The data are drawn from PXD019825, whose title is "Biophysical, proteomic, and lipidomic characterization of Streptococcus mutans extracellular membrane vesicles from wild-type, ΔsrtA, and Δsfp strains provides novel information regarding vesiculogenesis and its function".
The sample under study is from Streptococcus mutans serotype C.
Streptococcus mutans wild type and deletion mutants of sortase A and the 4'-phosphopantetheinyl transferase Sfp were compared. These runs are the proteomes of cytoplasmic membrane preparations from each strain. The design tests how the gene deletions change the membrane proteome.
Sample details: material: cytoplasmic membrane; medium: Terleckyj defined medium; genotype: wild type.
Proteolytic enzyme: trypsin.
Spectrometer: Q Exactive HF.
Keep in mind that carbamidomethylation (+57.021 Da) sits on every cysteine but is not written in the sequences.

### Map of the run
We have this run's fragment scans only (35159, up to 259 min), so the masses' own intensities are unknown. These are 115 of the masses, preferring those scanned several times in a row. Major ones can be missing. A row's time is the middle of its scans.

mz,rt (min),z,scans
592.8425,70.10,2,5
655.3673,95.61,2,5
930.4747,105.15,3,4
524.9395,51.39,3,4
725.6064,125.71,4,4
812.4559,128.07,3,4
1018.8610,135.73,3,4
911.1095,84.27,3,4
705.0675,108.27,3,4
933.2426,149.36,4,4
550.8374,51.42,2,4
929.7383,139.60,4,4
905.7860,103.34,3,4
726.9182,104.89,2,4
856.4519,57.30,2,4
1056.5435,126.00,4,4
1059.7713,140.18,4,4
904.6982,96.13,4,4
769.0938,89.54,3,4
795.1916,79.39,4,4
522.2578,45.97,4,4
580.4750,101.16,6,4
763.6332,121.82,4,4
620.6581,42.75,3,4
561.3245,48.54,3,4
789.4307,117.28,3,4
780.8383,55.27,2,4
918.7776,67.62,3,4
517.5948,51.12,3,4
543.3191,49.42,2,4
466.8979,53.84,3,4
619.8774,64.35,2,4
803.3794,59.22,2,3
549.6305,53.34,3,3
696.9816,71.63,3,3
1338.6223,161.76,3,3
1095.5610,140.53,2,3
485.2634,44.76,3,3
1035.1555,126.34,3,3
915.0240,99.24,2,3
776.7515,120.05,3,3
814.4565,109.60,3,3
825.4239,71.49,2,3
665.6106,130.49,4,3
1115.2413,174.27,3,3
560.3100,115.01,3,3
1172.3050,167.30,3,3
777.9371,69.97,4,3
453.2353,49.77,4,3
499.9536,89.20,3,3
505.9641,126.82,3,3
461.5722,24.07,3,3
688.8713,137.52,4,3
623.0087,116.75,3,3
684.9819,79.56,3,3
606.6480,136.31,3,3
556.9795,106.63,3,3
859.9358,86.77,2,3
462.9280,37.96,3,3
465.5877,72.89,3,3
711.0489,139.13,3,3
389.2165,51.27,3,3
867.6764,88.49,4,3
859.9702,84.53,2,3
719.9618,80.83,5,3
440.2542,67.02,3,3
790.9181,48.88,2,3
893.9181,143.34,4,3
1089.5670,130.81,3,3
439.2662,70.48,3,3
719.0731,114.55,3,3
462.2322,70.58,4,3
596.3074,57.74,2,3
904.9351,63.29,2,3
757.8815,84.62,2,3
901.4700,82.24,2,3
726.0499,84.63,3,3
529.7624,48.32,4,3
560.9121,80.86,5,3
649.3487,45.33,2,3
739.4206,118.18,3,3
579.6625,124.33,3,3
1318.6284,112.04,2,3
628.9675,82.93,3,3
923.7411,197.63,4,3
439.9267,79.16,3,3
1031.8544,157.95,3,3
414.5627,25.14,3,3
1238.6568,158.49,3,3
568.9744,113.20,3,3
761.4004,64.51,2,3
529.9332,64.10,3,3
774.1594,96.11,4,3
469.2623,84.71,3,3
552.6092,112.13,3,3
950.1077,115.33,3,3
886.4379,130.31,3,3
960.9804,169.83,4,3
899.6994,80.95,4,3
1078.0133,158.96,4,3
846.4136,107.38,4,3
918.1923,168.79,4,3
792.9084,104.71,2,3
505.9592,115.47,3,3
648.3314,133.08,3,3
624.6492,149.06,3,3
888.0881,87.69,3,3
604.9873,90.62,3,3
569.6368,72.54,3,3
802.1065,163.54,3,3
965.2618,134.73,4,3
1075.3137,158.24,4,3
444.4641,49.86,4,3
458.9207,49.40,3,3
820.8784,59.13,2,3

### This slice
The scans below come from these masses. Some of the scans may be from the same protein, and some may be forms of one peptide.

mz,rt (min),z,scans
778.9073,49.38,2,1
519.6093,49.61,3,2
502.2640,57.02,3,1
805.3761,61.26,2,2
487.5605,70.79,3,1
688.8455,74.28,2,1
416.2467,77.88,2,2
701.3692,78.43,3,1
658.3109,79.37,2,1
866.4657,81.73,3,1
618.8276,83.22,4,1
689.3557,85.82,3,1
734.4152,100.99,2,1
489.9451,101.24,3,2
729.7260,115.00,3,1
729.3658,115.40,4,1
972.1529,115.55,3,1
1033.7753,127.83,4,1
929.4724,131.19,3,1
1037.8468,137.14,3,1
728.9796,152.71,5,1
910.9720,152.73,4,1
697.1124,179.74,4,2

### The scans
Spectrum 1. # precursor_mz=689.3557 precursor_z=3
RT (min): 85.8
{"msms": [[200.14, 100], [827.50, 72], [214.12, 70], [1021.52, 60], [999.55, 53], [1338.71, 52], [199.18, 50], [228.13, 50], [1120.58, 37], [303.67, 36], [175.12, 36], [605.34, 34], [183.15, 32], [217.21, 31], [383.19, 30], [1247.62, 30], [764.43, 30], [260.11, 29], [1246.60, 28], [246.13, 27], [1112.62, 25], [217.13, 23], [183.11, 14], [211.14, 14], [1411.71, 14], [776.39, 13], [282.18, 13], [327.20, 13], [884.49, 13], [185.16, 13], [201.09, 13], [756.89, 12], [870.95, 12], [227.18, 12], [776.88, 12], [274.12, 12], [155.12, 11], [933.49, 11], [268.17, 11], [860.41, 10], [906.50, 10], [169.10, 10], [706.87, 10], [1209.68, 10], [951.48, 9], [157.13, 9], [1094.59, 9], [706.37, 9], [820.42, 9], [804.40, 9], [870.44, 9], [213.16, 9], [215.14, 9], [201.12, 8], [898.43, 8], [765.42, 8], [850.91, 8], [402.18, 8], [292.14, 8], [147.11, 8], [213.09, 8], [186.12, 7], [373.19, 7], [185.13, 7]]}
Best candidate: NIVCLQPFGCLPNHIVGK
Assignment confidence: 90%
Assignments:
147.11 → y1
764.43 → y7
1094.59 → y10
1338.71 → y12
870.44 → y15^2
228.13 → b2
327.20 → b3
186.12 → y2-H2O
951.48 → b17-H2O^2
200.14 → a2
373.19 → internal-IVC
402.18 → internal-CLQ

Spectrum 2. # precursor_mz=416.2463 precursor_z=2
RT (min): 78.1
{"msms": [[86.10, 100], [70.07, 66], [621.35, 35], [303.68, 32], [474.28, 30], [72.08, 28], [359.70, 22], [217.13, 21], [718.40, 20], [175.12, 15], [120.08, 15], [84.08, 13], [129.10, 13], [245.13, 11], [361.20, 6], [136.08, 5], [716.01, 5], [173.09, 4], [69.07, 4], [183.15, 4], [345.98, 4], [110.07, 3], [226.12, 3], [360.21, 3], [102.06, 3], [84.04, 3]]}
Best candidate: unidentified

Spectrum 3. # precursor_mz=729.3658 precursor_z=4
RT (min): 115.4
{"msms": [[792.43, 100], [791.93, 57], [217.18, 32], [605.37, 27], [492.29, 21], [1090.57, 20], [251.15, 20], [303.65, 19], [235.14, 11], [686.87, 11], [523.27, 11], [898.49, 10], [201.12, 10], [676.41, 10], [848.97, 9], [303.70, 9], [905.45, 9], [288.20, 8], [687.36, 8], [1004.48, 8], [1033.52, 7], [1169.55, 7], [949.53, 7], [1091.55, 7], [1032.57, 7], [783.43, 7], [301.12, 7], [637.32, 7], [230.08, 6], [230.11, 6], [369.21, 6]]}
Best candidate: HLIQLANDAGGLDNITVALIHAESEGDQ
Assignment confidence: 90%
Assignments:
1169.55 → y11
251.15 → b2
492.29 → b4
605.37 → b5
676.41 → b6
1033.52 → b10
1090.57 → b11
301.12 → y3-H2O

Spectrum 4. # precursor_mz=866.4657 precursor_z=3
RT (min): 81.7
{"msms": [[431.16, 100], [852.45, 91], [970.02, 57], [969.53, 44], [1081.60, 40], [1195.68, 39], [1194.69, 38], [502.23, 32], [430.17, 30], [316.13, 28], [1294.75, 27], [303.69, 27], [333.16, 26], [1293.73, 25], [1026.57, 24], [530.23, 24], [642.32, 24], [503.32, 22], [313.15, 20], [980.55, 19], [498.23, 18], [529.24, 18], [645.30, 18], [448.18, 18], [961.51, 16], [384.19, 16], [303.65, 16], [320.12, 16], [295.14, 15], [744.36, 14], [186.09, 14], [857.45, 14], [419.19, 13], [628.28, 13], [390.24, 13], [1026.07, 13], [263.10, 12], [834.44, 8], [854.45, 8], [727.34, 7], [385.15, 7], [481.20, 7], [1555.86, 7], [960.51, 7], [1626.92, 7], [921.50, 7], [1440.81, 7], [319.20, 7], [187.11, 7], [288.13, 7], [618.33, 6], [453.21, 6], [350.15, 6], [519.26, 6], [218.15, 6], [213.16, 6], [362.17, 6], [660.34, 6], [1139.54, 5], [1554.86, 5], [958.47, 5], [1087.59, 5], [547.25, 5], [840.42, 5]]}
Best candidate: QGFDVLPSQANFVLTKPHDLATAK
Assignment confidence: 99%
Assignments:
218.15 → y2
319.20 → y3
390.24 → y4
503.32 → y5
852.45 → y8
980.55 → y9
1081.60 → y10
1194.69 → y11
1293.73 → y12
1440.81 → y13
1554.86 → y14
969.53 → y18^2
1026.07 → y19^2
186.09 → b2
333.16 → b3
448.18 → b4
547.25 → b5
660.34 → b6
187.11 → y4-NH3^2
834.44 → y8-H2O
960.51 → y18-H2O^2
316.13 → b3-NH3
430.17 → b4-H2O
431.16 → b4-NH3
529.24 → b5-H2O
530.23 → b5-NH3
642.32 → b6-H2O
1139.54 → b11-H2O
519.26 → a5
213.16 → internal-VL
263.10 → internal-FD
295.14 → internal-PSQ-H2O
313.15 → internal-PSQ
320.12 → internal-GFD
350.15 → internal-PHD
362.17 → internal-FDV
384.19 → internal-PSQA
419.19 → internal-GFDV
498.23 → internal-PSQAN
645.30 → internal-PSQANF
1026.57 → y19^2 iso1
1195.68 → y11 iso1
1555.86 → y14 iso1

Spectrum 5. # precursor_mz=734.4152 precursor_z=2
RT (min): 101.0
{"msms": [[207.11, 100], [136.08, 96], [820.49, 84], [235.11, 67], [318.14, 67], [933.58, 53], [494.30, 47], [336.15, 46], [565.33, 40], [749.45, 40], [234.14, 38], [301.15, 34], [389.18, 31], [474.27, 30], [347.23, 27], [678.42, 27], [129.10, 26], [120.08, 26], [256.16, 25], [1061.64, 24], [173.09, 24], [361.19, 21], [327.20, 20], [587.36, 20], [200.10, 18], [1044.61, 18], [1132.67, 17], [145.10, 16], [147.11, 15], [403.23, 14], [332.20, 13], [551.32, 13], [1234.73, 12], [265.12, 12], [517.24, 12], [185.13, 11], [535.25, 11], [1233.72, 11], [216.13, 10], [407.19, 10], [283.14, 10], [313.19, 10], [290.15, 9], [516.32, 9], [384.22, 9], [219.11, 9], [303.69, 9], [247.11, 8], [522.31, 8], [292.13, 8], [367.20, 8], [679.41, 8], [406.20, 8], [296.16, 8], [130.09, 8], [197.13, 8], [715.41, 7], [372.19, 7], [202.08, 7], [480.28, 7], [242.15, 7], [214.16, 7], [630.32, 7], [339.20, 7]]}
Best candidate: AYTAQIAALAFLSK
Assignment confidence: 99%
Assignments:
147.11 → y1
234.14 → y2
347.23 → y3
494.30 → y4
565.33 → y5
678.42 → y6
749.45 → y7
820.49 → y8
933.58 → y9
1061.64 → y10
1132.67 → y11
1233.72 → y12
235.11 → b2
336.15 → b3
407.19 → b4
535.25 → b5
129.10 → y1-H2O
130.09 → y1-NH3
216.13 → y2-H2O
1044.61 → y10-NH3
522.31 → y10-H2O^2
318.14 → b3-H2O
389.18 → b4-H2O
517.24 → b5-H2O
630.32 → b6-H2O
207.11 → a2
145.10 → internal-TA-CO
173.09 → internal-TA
185.13 → internal-IA
200.10 → internal-AQ
214.16 → internal-QI-CO
219.11 → internal-AF
242.15 → internal-QI
247.11 → internal-YT-H2O
256.16 → internal-IAA
265.12 → internal-YT
283.14 → internal-TAQ-H2O
301.15 → internal-TAQ
313.19 → internal-AQI
327.20 → internal-AALA
332.20 → internal-LAF
384.22 → internal-AQIA
403.23 → internal-ALAF
120.08 → imm. F
136.08 → imm. Y
1234.73 → y12 iso1

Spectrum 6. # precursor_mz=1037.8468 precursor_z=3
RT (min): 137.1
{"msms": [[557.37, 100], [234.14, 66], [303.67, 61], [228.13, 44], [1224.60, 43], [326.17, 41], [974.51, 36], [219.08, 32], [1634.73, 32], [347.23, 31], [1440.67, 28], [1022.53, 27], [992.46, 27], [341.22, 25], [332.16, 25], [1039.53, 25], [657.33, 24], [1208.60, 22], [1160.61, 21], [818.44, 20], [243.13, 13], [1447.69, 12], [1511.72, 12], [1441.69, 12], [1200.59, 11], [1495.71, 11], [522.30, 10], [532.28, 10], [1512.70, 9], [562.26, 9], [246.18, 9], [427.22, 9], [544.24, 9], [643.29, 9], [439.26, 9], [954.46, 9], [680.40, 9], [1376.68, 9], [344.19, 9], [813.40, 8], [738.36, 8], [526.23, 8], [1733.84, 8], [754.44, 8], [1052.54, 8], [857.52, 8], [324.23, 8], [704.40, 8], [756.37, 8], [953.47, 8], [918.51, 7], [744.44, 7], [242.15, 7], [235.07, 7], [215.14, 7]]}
Best candidate: SMIETLTDTPVELGIASEWGYNM(ox)PLLSK
Assignment confidence: 90%
Assignments:
234.14 → y2
347.23 → y3
557.37 → y5
704.40 → y6
818.44 → y7
1224.60 → y10
1440.67 → y12
1511.72 → y13
756.37 → y13^2
219.08 → b2
332.16 → b3
562.26 → b5
992.46 → b9
344.19 → y6-NH3^2
754.44 → y7-CH4SO
1160.61 → y10-CH4SO
1376.68 → y12-CH4SO
953.47 → y17-H2O^2
544.24 → b5-H2O
657.33 → b6-H2O
215.14 → internal-TL
242.15 → internal-GIA
243.13 → internal-IE
324.23 → internal-PLL
326.17 → internal-PVE
427.22 → internal-TPVE
439.26 → internal-PVEL

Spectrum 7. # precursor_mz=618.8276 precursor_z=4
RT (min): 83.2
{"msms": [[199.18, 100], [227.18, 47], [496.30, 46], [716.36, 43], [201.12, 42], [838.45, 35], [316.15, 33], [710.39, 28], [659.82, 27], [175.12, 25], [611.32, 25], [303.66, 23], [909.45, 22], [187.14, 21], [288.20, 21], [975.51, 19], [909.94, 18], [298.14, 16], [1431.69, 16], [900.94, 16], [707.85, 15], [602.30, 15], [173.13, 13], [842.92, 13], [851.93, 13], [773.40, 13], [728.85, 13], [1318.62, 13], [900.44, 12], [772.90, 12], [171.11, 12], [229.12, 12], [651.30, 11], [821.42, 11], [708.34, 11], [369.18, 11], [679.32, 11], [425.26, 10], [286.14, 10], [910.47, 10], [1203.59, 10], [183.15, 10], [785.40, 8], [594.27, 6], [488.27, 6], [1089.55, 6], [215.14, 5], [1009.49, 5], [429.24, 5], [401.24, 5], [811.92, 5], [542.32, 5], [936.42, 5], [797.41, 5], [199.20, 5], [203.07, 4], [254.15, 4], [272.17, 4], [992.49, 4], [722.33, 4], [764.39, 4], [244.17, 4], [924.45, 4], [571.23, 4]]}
Best candidate: LILSDIDGTILDNNHQVDAHLR
Assignment confidence: 99%
Assignments:
175.12 → y1
288.20 → y2
425.26 → y3
496.30 → y4
611.32 → y5
710.39 → y6
838.45 → y7
975.51 → y8
488.27 → y8^2
1089.55 → y9
1203.59 → y10
602.30 → y10^2
1318.62 → y11
659.82 → y11^2
1431.69 → y12
716.36 → y12^2
772.90 → y13^2
851.93 → y15^2
909.45 → y16^2
227.18 → b2
542.32 → b5
821.42 → y7-NH3
651.30 → y11-NH3^2
707.85 → y12-NH3^2
764.39 → y13-NH3^2
842.92 → y15-H2O^2
900.44 → y16-H2O^2
900.94 → y16-NH3^2
199.18 → a2
173.13 → internal-LS-CO
187.14 → internal-TI-CO
201.12 → internal-LS
203.07 → internal-SD
215.14 → internal-TI
229.12 → internal-DI
286.14 → internal-IDG
298.14 → internal-LSD-H2O
316.15 → internal-LSD
773.40 → y13^2 iso1

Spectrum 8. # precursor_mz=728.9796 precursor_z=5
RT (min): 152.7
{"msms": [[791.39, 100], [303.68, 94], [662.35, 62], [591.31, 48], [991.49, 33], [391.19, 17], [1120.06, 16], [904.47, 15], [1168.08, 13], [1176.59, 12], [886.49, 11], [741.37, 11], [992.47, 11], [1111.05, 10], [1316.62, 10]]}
Best candidate: AVGEAN(deam)GKKEALEFDLVHELSIVAQSIEASLSER
Assignment confidence: 60%
Competing matches: none of these, 40%
Assignments:
391.19 → y3
591.31 → y5
662.35 → y6
791.39 → y7
904.47 → y8
991.49 → y9
1120.06 → b21^2
1176.59 → b22^2
1111.05 → b21-H2O^2
1168.08 → b22-NH3^2

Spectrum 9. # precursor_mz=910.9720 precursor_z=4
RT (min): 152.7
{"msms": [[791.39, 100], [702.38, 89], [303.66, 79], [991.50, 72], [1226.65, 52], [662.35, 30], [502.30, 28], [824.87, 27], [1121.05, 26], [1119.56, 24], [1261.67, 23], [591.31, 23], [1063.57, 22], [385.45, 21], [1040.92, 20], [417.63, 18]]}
Best candidate: AVGEAN(deam)GKKEALEFDLVHELSIVAQSIEASLSER
Assignment confidence: 55%
Competing matches: none of these, 45%
Assignments:
591.31 → y5
662.35 → y6
791.39 → y7
991.50 → y9
1119.56 → y10
1261.67 → b24^2

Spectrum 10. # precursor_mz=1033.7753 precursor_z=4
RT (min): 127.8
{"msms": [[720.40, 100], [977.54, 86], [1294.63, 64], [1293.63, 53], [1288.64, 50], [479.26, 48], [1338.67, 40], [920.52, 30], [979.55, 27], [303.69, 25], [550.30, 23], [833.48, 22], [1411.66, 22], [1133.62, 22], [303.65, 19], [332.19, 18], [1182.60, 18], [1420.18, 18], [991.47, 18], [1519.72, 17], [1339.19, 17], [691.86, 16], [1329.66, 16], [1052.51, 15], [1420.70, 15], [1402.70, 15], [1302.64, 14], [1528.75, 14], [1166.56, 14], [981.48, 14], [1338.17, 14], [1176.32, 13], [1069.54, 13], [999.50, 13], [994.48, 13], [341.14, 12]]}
Best candidate: none found

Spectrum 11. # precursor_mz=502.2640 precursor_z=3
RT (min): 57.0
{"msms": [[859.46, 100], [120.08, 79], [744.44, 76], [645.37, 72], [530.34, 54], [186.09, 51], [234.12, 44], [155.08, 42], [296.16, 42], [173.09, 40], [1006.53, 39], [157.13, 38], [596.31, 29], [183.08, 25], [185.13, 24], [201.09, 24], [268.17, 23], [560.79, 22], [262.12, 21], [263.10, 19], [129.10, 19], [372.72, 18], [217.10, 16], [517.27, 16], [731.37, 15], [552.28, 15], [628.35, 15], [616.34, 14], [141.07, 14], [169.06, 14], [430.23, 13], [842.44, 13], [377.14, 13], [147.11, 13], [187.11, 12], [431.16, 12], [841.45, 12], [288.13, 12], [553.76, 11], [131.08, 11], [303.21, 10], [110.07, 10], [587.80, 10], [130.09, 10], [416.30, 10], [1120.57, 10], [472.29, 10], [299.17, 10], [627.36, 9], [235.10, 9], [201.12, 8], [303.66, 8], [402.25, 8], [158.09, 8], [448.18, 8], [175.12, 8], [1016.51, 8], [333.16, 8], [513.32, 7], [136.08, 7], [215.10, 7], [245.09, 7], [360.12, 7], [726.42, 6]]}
Best candidate: EALANFDVDNLRK
Assignment confidence: 99%
Assignments:
147.11 → y1
303.21 → y2
416.30 → y3
530.34 → y4
645.37 → y5
744.44 → y6
372.72 → y6^2
859.46 → y7
430.23 → y7^2
1006.53 → y8
1120.57 → y9
560.79 → y9^2
596.31 → y10^2
201.09 → b2
129.10 → y1-H2O
130.09 → y1-NH3
513.32 → y4-NH3
627.36 → y5-H2O
628.35 → y5-NH3
726.42 → y6-H2O
841.45 → y7-H2O
842.44 → y7-NH3
552.28 → y9-NH3^2
587.80 → y10-NH3^2
183.08 → b2-H2O
296.16 → b3-H2O
173.09 → a2
157.13 → internal-AL-CO
158.09 → internal-AN-CO
185.13 → internal-AL
186.09 → internal-AN
187.11 → internal-DV-CO
215.10 → internal-DV
234.12 → internal-NF-CO
262.12 → internal-NF
263.10 → internal-FD
299.17 → internal-LAN
333.16 → internal-ANF
377.14 → internal-NFD
448.18 → internal-ANFD
120.08 → imm. F

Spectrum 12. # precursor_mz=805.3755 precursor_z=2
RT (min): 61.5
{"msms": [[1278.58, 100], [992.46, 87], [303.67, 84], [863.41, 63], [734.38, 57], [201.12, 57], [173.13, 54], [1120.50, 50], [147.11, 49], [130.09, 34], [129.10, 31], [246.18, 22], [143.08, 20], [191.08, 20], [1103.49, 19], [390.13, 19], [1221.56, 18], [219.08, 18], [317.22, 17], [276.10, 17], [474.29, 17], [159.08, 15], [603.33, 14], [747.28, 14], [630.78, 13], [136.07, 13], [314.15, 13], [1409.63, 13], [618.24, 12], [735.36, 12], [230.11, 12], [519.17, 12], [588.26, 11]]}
Best candidate: ISMGTQEEMEEVVK
Assignment confidence: 99%
Assignments:
147.11 → y1
246.18 → y2
474.29 → y4
603.33 → y5
734.38 → y6
863.41 → y7
992.46 → y8
1120.50 → y9
1221.56 → y10
1278.58 → y11
1409.63 → y12
201.12 → b2
129.10 → y1-H2O
130.09 → y1-NH3
1103.49 → y9-NH3
630.78 → y11-H2O^2
314.15 → b3-H2O
173.13 → a2
159.08 → internal-GT
191.08 → internal-SM-CO
219.08 → internal-SM
230.11 → internal-TQ
276.10 → internal-SMG
390.13 → internal-EEM

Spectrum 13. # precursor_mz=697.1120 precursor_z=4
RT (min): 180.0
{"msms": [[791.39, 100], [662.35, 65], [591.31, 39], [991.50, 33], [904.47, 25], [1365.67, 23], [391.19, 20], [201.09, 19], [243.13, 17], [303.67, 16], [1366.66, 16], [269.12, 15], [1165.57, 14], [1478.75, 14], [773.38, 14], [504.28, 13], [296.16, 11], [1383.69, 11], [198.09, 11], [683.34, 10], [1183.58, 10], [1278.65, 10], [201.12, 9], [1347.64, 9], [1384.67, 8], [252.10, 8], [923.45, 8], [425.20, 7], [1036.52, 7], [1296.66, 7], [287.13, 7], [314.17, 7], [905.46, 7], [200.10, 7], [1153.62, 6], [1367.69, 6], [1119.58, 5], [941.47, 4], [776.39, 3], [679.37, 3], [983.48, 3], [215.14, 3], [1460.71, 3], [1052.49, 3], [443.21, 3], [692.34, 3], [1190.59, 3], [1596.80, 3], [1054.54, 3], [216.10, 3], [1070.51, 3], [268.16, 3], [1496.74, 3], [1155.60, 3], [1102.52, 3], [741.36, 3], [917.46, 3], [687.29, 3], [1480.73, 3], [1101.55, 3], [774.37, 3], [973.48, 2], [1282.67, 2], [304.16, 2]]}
Best candidate: EALEFDLVHELSIVAQSIEASLSER
Assignment confidence: 99%
Assignments:
304.16 → y2
391.19 → y3
504.28 → y4
591.31 → y5
296.16 → y5^2
662.35 → y6
791.39 → y7
904.47 → y8
991.50 → y9
1119.58 → y10
1190.59 → y11
201.09 → b2
314.17 → b3
443.21 → b4
917.46 → b8
1054.54 → b9
1183.58 → b10
1296.66 → b11
1383.69 → b12
692.34 → b12^2
1496.74 → b13
941.47 → b17^2
287.13 → y2-NH3
773.38 → y7-H2O
774.37 → y7-NH3
973.48 → y9-H2O
1101.55 → y10-H2O
1102.52 → y10-NH3
425.20 → b4-H2O
687.29 → b6-H2O
1036.52 → b9-H2O
1165.57 → b10-H2O
1278.65 → b11-H2O
1365.67 → b12-H2O
683.34 → b12-H2O^2
1478.75 → b13-H2O
198.09 → internal-QS-H2O
200.10 → internal-AQ
201.12 → internal-LS
215.14 → internal-LE-CO
216.10 → internal-QS
243.13 → internal-LE

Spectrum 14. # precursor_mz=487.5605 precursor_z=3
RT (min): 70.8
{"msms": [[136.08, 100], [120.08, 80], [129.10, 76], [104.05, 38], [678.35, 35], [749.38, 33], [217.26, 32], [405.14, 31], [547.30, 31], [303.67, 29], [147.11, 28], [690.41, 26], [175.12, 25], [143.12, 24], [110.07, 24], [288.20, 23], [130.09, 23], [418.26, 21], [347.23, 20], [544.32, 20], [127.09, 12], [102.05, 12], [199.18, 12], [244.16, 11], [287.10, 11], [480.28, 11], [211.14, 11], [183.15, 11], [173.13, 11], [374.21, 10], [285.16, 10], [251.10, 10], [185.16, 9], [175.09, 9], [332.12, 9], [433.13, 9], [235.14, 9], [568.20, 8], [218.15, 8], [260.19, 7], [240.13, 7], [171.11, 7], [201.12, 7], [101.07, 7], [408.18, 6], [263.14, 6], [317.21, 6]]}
Best candidate: GNDYYVAMEASLK
Assignment confidence: 99%
Assignments:
147.11 → y1
260.19 → y2
347.23 → y3
418.26 → y4
547.30 → y5
678.35 → y6
749.38 → y7
287.10 → b3
129.10 → y1-H2O
130.09 → y1-NH3
201.12 → y4-NH3^2
433.13 → b4-NH3
332.12 → internal-AME
102.05 → imm. E
104.05 → imm. M
136.08 → imm. Y

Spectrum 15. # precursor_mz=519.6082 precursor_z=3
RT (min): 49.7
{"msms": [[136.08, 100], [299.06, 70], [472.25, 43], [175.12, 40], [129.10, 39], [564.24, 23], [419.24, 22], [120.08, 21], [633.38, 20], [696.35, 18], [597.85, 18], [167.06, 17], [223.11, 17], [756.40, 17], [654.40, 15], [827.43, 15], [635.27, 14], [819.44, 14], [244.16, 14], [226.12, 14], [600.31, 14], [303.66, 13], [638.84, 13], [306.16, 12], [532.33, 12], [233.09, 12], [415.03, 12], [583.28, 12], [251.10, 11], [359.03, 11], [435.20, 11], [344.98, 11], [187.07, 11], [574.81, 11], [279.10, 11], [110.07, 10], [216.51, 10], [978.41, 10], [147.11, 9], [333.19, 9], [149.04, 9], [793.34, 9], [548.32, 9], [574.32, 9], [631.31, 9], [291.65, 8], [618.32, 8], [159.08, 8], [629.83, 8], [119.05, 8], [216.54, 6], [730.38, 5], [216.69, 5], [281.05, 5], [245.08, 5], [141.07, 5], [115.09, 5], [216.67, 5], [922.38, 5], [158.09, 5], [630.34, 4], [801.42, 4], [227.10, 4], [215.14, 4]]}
Best candidate: QIEPYVAGVQPAER
Assignment confidence: 90%
Assignments:
175.12 → y1
472.25 → y4
600.31 → y5
756.40 → y7
827.43 → y8
631.31 → b5
730.38 → b6
801.42 → b7
158.09 → y1-NH3
583.28 → y5-NH3
291.65 → y5-H2O^2
136.08 → imm. Y
Looks chimeric with: RYDEATGETLLMR [z=3] - y2 306.16, y3 419.24, b3 435.20, y4 532.33, b4 564.24, y5 633.38, b7 793.34, y7 819.44

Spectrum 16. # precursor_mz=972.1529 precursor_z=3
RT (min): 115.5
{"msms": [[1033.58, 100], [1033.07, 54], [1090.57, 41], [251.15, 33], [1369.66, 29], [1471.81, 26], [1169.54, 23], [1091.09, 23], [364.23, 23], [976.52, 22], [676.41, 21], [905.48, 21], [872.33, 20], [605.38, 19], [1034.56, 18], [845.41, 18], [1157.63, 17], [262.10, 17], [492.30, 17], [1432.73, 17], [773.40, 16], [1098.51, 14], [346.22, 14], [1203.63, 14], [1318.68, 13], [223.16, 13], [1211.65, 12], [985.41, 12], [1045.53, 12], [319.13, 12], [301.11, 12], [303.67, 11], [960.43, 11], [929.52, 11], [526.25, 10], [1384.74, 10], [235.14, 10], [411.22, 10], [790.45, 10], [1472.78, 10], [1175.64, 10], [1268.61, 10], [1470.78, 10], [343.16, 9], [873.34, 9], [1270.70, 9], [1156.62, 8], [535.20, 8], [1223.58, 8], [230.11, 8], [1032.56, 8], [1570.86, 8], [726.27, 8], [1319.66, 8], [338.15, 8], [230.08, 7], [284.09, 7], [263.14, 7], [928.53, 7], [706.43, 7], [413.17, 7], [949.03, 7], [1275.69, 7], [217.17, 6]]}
Same neutral mass as scan 3, in a different charge state and at about the same time. Recurring here: that scan's b2, b4, b5, b6, b11 and y11.
Best candidate: HLIQLANDAGGLDNITVALIHAESEGDQ
Assignment confidence: 99%
Assignments:
262.10 → y2
319.13 → y3
535.20 → y5
872.33 → y8
985.41 → y9
1098.51 → y10
1169.54 → y11
1268.61 → y12
1369.66 → y13
251.15 → b2
364.23 → b3
492.30 → b4
605.38 → b5
676.41 → b6
790.45 → b7
905.48 → b8
976.52 → b9
1090.57 → b11
1203.63 → b12
1318.68 → b13
1432.73 → b14
773.40 → b15^2
301.11 → y3-H2O
346.22 → b3-H2O
223.16 → a2
230.08 → internal-ND
338.15 → internal-HAE
343.16 → internal-LDN

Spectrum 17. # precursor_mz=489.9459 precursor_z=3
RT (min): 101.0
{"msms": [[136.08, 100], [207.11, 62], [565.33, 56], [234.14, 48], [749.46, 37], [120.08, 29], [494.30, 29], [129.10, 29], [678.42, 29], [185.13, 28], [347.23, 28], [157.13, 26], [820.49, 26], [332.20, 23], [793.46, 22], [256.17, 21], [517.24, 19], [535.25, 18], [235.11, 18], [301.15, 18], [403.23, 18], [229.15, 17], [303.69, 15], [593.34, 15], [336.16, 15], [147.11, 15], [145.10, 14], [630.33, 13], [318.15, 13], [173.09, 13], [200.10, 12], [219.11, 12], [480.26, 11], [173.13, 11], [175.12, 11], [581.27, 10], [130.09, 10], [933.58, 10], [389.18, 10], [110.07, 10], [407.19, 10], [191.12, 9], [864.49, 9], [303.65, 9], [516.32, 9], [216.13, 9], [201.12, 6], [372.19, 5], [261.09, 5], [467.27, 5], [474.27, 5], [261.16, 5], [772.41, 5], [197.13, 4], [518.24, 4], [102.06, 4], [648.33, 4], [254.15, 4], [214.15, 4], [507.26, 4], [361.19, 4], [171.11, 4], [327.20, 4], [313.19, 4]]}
Same neutral mass as scan 5, in a different charge state and at about the same time. Recurring here: that scan's y2, y3, y4, y5, y6, y7, y8 and y9.
Best candidate: AYTAQIAALAFLSK
Assignment confidence: 99%
Assignments:
147.11 → y1
234.14 → y2
347.23 → y3
494.30 → y4
565.33 → y5
678.42 → y6
749.46 → y7
820.49 → y8
933.58 → y9
235.11 → b2
336.16 → b3
407.19 → b4
535.25 → b5
648.33 → b6
129.10 → y1-H2O
130.09 → y1-NH3
216.13 → y2-H2O
318.15 → b3-H2O
389.18 → b4-H2O
517.24 → b5-H2O
630.33 → b6-H2O
772.41 → b8-H2O
207.11 → a2
507.26 → a5
145.10 → internal-TA-CO
157.13 → internal-IA-CO
173.09 → internal-TA
173.13 → internal-LS-CO
185.13 → internal-IA
191.12 → internal-AF-CO
200.10 → internal-AQ
201.12 → internal-LS
219.11 → internal-AF
256.17 → internal-IAA
261.16 → internal-FL
301.15 → internal-TAQ
313.19 → internal-AQI
327.20 → internal-AALA
332.20 → internal-LAF
403.23 → internal-ALAF
120.08 → imm. F
136.08 → imm. Y

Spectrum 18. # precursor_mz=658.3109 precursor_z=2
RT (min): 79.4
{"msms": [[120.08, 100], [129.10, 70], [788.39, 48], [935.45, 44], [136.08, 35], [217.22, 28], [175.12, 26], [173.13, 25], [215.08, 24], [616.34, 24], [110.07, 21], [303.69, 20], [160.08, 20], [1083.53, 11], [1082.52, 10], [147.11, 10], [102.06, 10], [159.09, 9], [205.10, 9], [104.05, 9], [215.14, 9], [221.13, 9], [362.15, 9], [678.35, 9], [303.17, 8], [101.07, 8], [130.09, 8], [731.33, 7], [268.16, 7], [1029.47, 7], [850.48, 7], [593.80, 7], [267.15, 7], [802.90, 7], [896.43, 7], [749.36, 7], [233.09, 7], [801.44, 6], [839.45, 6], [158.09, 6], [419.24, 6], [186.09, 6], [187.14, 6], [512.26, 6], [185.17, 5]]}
Best candidate: MTFFGDALEQR selected as M+1
Assignment confidence: 99%
Assignments:
175.12 → y1
303.17 → y2
616.34 → y5
788.39 → y7
935.45 → y8
1082.52 → y9
233.09 → b2
158.09 → y1-NH3
215.08 → b2-H2O
362.15 → b3-H2O
205.10 → a2
101.07 → imm. Q
102.06 → imm. E
104.05 → imm. M
120.08 → imm. F

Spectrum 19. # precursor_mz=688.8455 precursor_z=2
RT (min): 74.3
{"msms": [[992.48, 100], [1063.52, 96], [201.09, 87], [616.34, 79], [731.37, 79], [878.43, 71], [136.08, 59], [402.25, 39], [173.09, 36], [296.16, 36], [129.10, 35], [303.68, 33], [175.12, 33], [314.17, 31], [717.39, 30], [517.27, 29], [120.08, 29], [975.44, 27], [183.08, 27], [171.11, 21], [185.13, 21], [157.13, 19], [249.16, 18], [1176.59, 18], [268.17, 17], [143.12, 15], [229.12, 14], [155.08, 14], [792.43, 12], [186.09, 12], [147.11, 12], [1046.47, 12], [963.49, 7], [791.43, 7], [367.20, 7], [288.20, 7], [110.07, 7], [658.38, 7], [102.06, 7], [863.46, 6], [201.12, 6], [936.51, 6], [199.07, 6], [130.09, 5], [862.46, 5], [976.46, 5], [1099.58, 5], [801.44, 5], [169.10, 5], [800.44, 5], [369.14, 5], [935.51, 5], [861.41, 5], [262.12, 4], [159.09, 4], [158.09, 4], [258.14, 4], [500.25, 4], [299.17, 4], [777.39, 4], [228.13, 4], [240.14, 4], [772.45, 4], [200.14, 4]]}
Compared with scan 11, this peptide measures about 128.09 Da lighter. The peaks in common include that scan's b2. Shifted by that mass: scan 11's y2 to 175.12 (y1 here), y3 to 288.20 (y2 here), y4 to 402.25 (y3 here), y5 to 517.27 (y4 here), y6 to 616.34 (y5 here).
Best candidate: EALANFDVDNLR
Assignment confidence: 99%
Assignments:
175.12 → y1
288.20 → y2
402.25 → y3
517.27 → y4
616.34 → y5
731.37 → y6
878.43 → y7
992.48 → y8
1063.52 → y9
1176.59 → y10
201.09 → b2
314.17 → b3
975.44 → b9
158.09 → y1-NH3
861.41 → y7-NH3
183.08 → b2-H2O
296.16 → b3-H2O
367.20 → b4-H2O
102.06 → a1
173.09 → a2
157.13 → internal-AL-CO
185.13 → internal-AL
186.09 → internal-AN
200.14 → internal-NL-CO
228.13 → internal-NL
262.12 → internal-NF
299.17 → internal-LAN
120.08 → imm. F

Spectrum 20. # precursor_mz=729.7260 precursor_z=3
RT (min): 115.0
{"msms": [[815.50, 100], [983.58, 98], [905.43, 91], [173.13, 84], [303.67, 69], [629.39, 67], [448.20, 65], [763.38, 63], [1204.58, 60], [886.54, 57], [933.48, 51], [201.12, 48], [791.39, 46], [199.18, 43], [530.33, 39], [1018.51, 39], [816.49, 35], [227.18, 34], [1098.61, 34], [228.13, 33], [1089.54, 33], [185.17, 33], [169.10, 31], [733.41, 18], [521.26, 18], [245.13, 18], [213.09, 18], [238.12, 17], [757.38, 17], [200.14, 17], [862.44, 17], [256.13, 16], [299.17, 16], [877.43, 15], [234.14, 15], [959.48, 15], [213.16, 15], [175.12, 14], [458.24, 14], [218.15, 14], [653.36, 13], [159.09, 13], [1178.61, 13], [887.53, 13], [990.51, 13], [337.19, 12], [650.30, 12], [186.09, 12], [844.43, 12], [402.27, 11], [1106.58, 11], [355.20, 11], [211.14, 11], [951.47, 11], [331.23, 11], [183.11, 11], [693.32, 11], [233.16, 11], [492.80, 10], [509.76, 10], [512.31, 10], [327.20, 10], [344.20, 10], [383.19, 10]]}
Best candidate: YFHPFVNLADPASVVQALAK
Assignment confidence: 99%
Assignments:
218.15 → y2
331.23 → y3
402.27 → y4
530.33 → y5
629.39 → y6
815.50 → y8
886.54 → y9
983.58 → y10
1098.61 → y11
448.20 → b3
791.39 → b6
905.43 → b7
1018.51 → b8
509.76 → b8^2
1089.54 → b9
1204.58 → b10
200.14 → y2-H2O
201.12 → y2-NH3
877.43 → a7
990.51 → a8
169.10 → internal-PA
213.09 → internal-DP
228.13 → internal-NL
238.12 → internal-PAS-H2O
245.13 → internal-PF
256.13 → internal-PAS
299.17 → internal-NLA
327.20 → internal-VNL
344.20 → internal-PFV
355.20 → internal-PASV
458.24 → internal-PFVN

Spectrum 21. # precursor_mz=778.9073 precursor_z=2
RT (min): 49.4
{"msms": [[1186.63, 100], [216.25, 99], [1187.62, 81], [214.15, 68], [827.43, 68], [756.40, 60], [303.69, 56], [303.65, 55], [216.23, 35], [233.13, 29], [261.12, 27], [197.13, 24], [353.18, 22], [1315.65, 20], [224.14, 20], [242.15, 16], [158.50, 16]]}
Best candidate: QIEPYVAGVQPAER
Assignment confidence: 90%
Assignments:
756.40 → y7
827.43 → y8
1186.63 → y11
1315.65 → y12
242.15 → b2
224.14 → b2-H2O
353.18 → b3-H2O
214.15 → a2
233.13 → internal-PY-CO
261.12 → internal-PY

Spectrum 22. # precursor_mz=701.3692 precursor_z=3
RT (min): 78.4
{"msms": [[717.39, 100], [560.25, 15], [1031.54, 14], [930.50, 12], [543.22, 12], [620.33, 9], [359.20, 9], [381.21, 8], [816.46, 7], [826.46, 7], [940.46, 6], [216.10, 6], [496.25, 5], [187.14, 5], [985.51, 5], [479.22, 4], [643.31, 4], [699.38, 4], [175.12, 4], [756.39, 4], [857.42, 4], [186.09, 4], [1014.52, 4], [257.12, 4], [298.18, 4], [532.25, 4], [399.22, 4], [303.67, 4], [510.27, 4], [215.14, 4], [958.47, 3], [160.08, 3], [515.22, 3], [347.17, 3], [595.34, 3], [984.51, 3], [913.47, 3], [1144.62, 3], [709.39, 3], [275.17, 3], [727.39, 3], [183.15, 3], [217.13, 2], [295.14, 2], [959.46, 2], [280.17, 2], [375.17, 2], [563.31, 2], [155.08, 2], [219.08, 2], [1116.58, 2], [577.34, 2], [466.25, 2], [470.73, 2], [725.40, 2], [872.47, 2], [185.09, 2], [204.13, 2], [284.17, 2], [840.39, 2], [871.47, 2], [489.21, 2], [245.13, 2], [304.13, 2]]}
Best candidate: ANAM(ox)GVPSLTITNVPGSTLSR
Assignment confidence: 99%
Assignments:
175.12 → y1
563.31 → y5
620.33 → y6
717.39 → y7
359.20 → y7^2
816.46 → y8
930.50 → y9
1031.54 → y10
186.09 → b2
257.12 → b3
560.25 → b6
857.42 → b9
245.13 → y2-NH3
699.38 → y7-H2O
913.47 → y9-NH3
1014.52 → y10-NH3
496.25 → b6-CH4SO
543.22 → b6-NH3
840.39 → b9-NH3
940.46 → b10-H2O
532.25 → a6
155.08 → internal-PG
185.09 → internal-PS
187.14 → internal-LT-CO
215.14 → internal-LT
216.10 → internal-TN
219.08 → internal-AM(ox)
280.17 → internal-PSL-H2O
298.18 → internal-PSL
304.13 → internal-M(ox)GV
375.17 → internal-AM(ox)GV
399.22 → internal-PSLT
Looks chimeric with: RSENGVIIDPFFLTPEHK [z=3] - y4 510.27, b6 643.31, y7 871.47, b9 984.51

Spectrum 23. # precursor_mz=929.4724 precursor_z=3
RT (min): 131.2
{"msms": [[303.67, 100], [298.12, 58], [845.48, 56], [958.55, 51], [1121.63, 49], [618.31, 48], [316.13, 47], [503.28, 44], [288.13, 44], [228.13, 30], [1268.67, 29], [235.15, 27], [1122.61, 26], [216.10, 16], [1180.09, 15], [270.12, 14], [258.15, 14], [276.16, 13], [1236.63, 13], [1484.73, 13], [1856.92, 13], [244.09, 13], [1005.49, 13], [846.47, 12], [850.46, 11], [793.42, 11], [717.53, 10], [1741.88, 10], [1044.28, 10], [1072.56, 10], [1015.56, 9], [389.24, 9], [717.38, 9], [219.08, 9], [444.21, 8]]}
Best candidate: EWINTDLTDLGQIRDWLVN(deam)NIEK
Assignment confidence: 85%
Competing matches: none of these, 15%
Assignments:
276.16 → y2
389.24 → y3
503.28 → y4
618.31 → y5
717.38 → y6
793.42 → y13^2
316.13 → b2
258.15 → y2-H2O
298.12 → b2-H2O
288.13 → a2
444.21 → internal-INTD

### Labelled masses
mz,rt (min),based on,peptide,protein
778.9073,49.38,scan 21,QIEPYVAGVQPAER,hisC
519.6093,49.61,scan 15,QIEPYVAGVQPAER,hisC
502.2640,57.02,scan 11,EALANFDVDNLRK,hisC
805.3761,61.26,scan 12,ISMGTQEEMEEVVK,hisC
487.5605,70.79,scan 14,GNDYYVAMEASLK,glmS
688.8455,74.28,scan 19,EALANFDVDNLR,hisC
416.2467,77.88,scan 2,not assigned,-
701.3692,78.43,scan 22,ANAM(ox)GVPSLTITNVPGSTLSR,glmS
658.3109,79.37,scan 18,MTFFGDALEQR selected as M+1,2-hydroxyacyl-CoA dehydratase (A0AAX1K055)
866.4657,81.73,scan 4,QGFDVLPSQANFVLTKPHDLATAK,hisC
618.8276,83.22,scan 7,LILSDIDGTILDNNHQVDAHLR,Hydrolase (Q8DVI0)
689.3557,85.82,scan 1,NIVCLQPFGCLPNHIVGK,2-hydroxyacyl-CoA dehydratase (A0AAX1K055)
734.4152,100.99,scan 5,AYTAQIAALAFLSK,glmS
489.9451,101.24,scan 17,AYTAQIAALAFLSK,glmS
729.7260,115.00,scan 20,YFHPFVNLADPASVVQALAK,2-hydroxyacyl-CoA dehydratase (A0AAX1K055)
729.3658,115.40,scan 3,HLIQLANDAGGLDNITVALIHAESEGDQ,protein-serine/threonine phosphatase (A0AAX1K4X2)
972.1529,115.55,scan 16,HLIQLANDAGGLDNITVALIHAESEGDQ,protein-serine/threonine phosphatase (A0AAX1K4X2)
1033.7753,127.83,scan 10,not assigned,-
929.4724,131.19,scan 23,EWINTDLTDLGQIRDWLVN(deam)NIEK,protein-serine/threonine phosphatase (A0AAX1K4X2)
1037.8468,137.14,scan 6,SMIETLTDTPVELGIASEWGYNM(ox)PLLSK,glmS
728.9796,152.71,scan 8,AVGEAN(deam)GKKEALEFDLVHELSIVAQSIEASLSER (uncertain),"glmS, if the peptide is right"
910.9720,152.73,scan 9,AVGEAN(deam)GKKEALEFDLVHELSIVAQSIEASLSER (uncertain),"glmS, if the peptide is right"
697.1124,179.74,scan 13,EALEFDLVHELSIVAQSIEASLSER,glmS

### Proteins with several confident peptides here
- Scans 1, 18 and 20: 3 peptides of 2-hydroxyacyl-CoA dehydratase (IGS65_005695, A0AAX1K055). These scans cover residues 107-117, 790-809 and 1366-1383 of its 1433 residues.
- Scans 3, 16 and 23: 2 peptides of protein-serine/threonine phosphatase (IGS65_005505, A0AAX1K4X2). These scans cover residues 58-80 and 220-247 of its 247 residues.
- Scans 4, 11, 12, 15, 19 and 21: 5 peptides of Histidinol-phosphate aminotransferase (hisC, Q8DTQ4). These scans cover residues 7-20, 40-52, 279-302 and 329-342 of its 349 residues.
- Scans 5, 6, 13, 14, 17 and 22: 5 peptides of Glutamine--fructose-6-phosphate aminotransferase [isomerizing] (glmS, Q8DTY0). These scans cover residues 311-338, 361-381, 402-415, 425-449 and 472-484 of its 604 residues. Scans 8 and 9 may belong here too.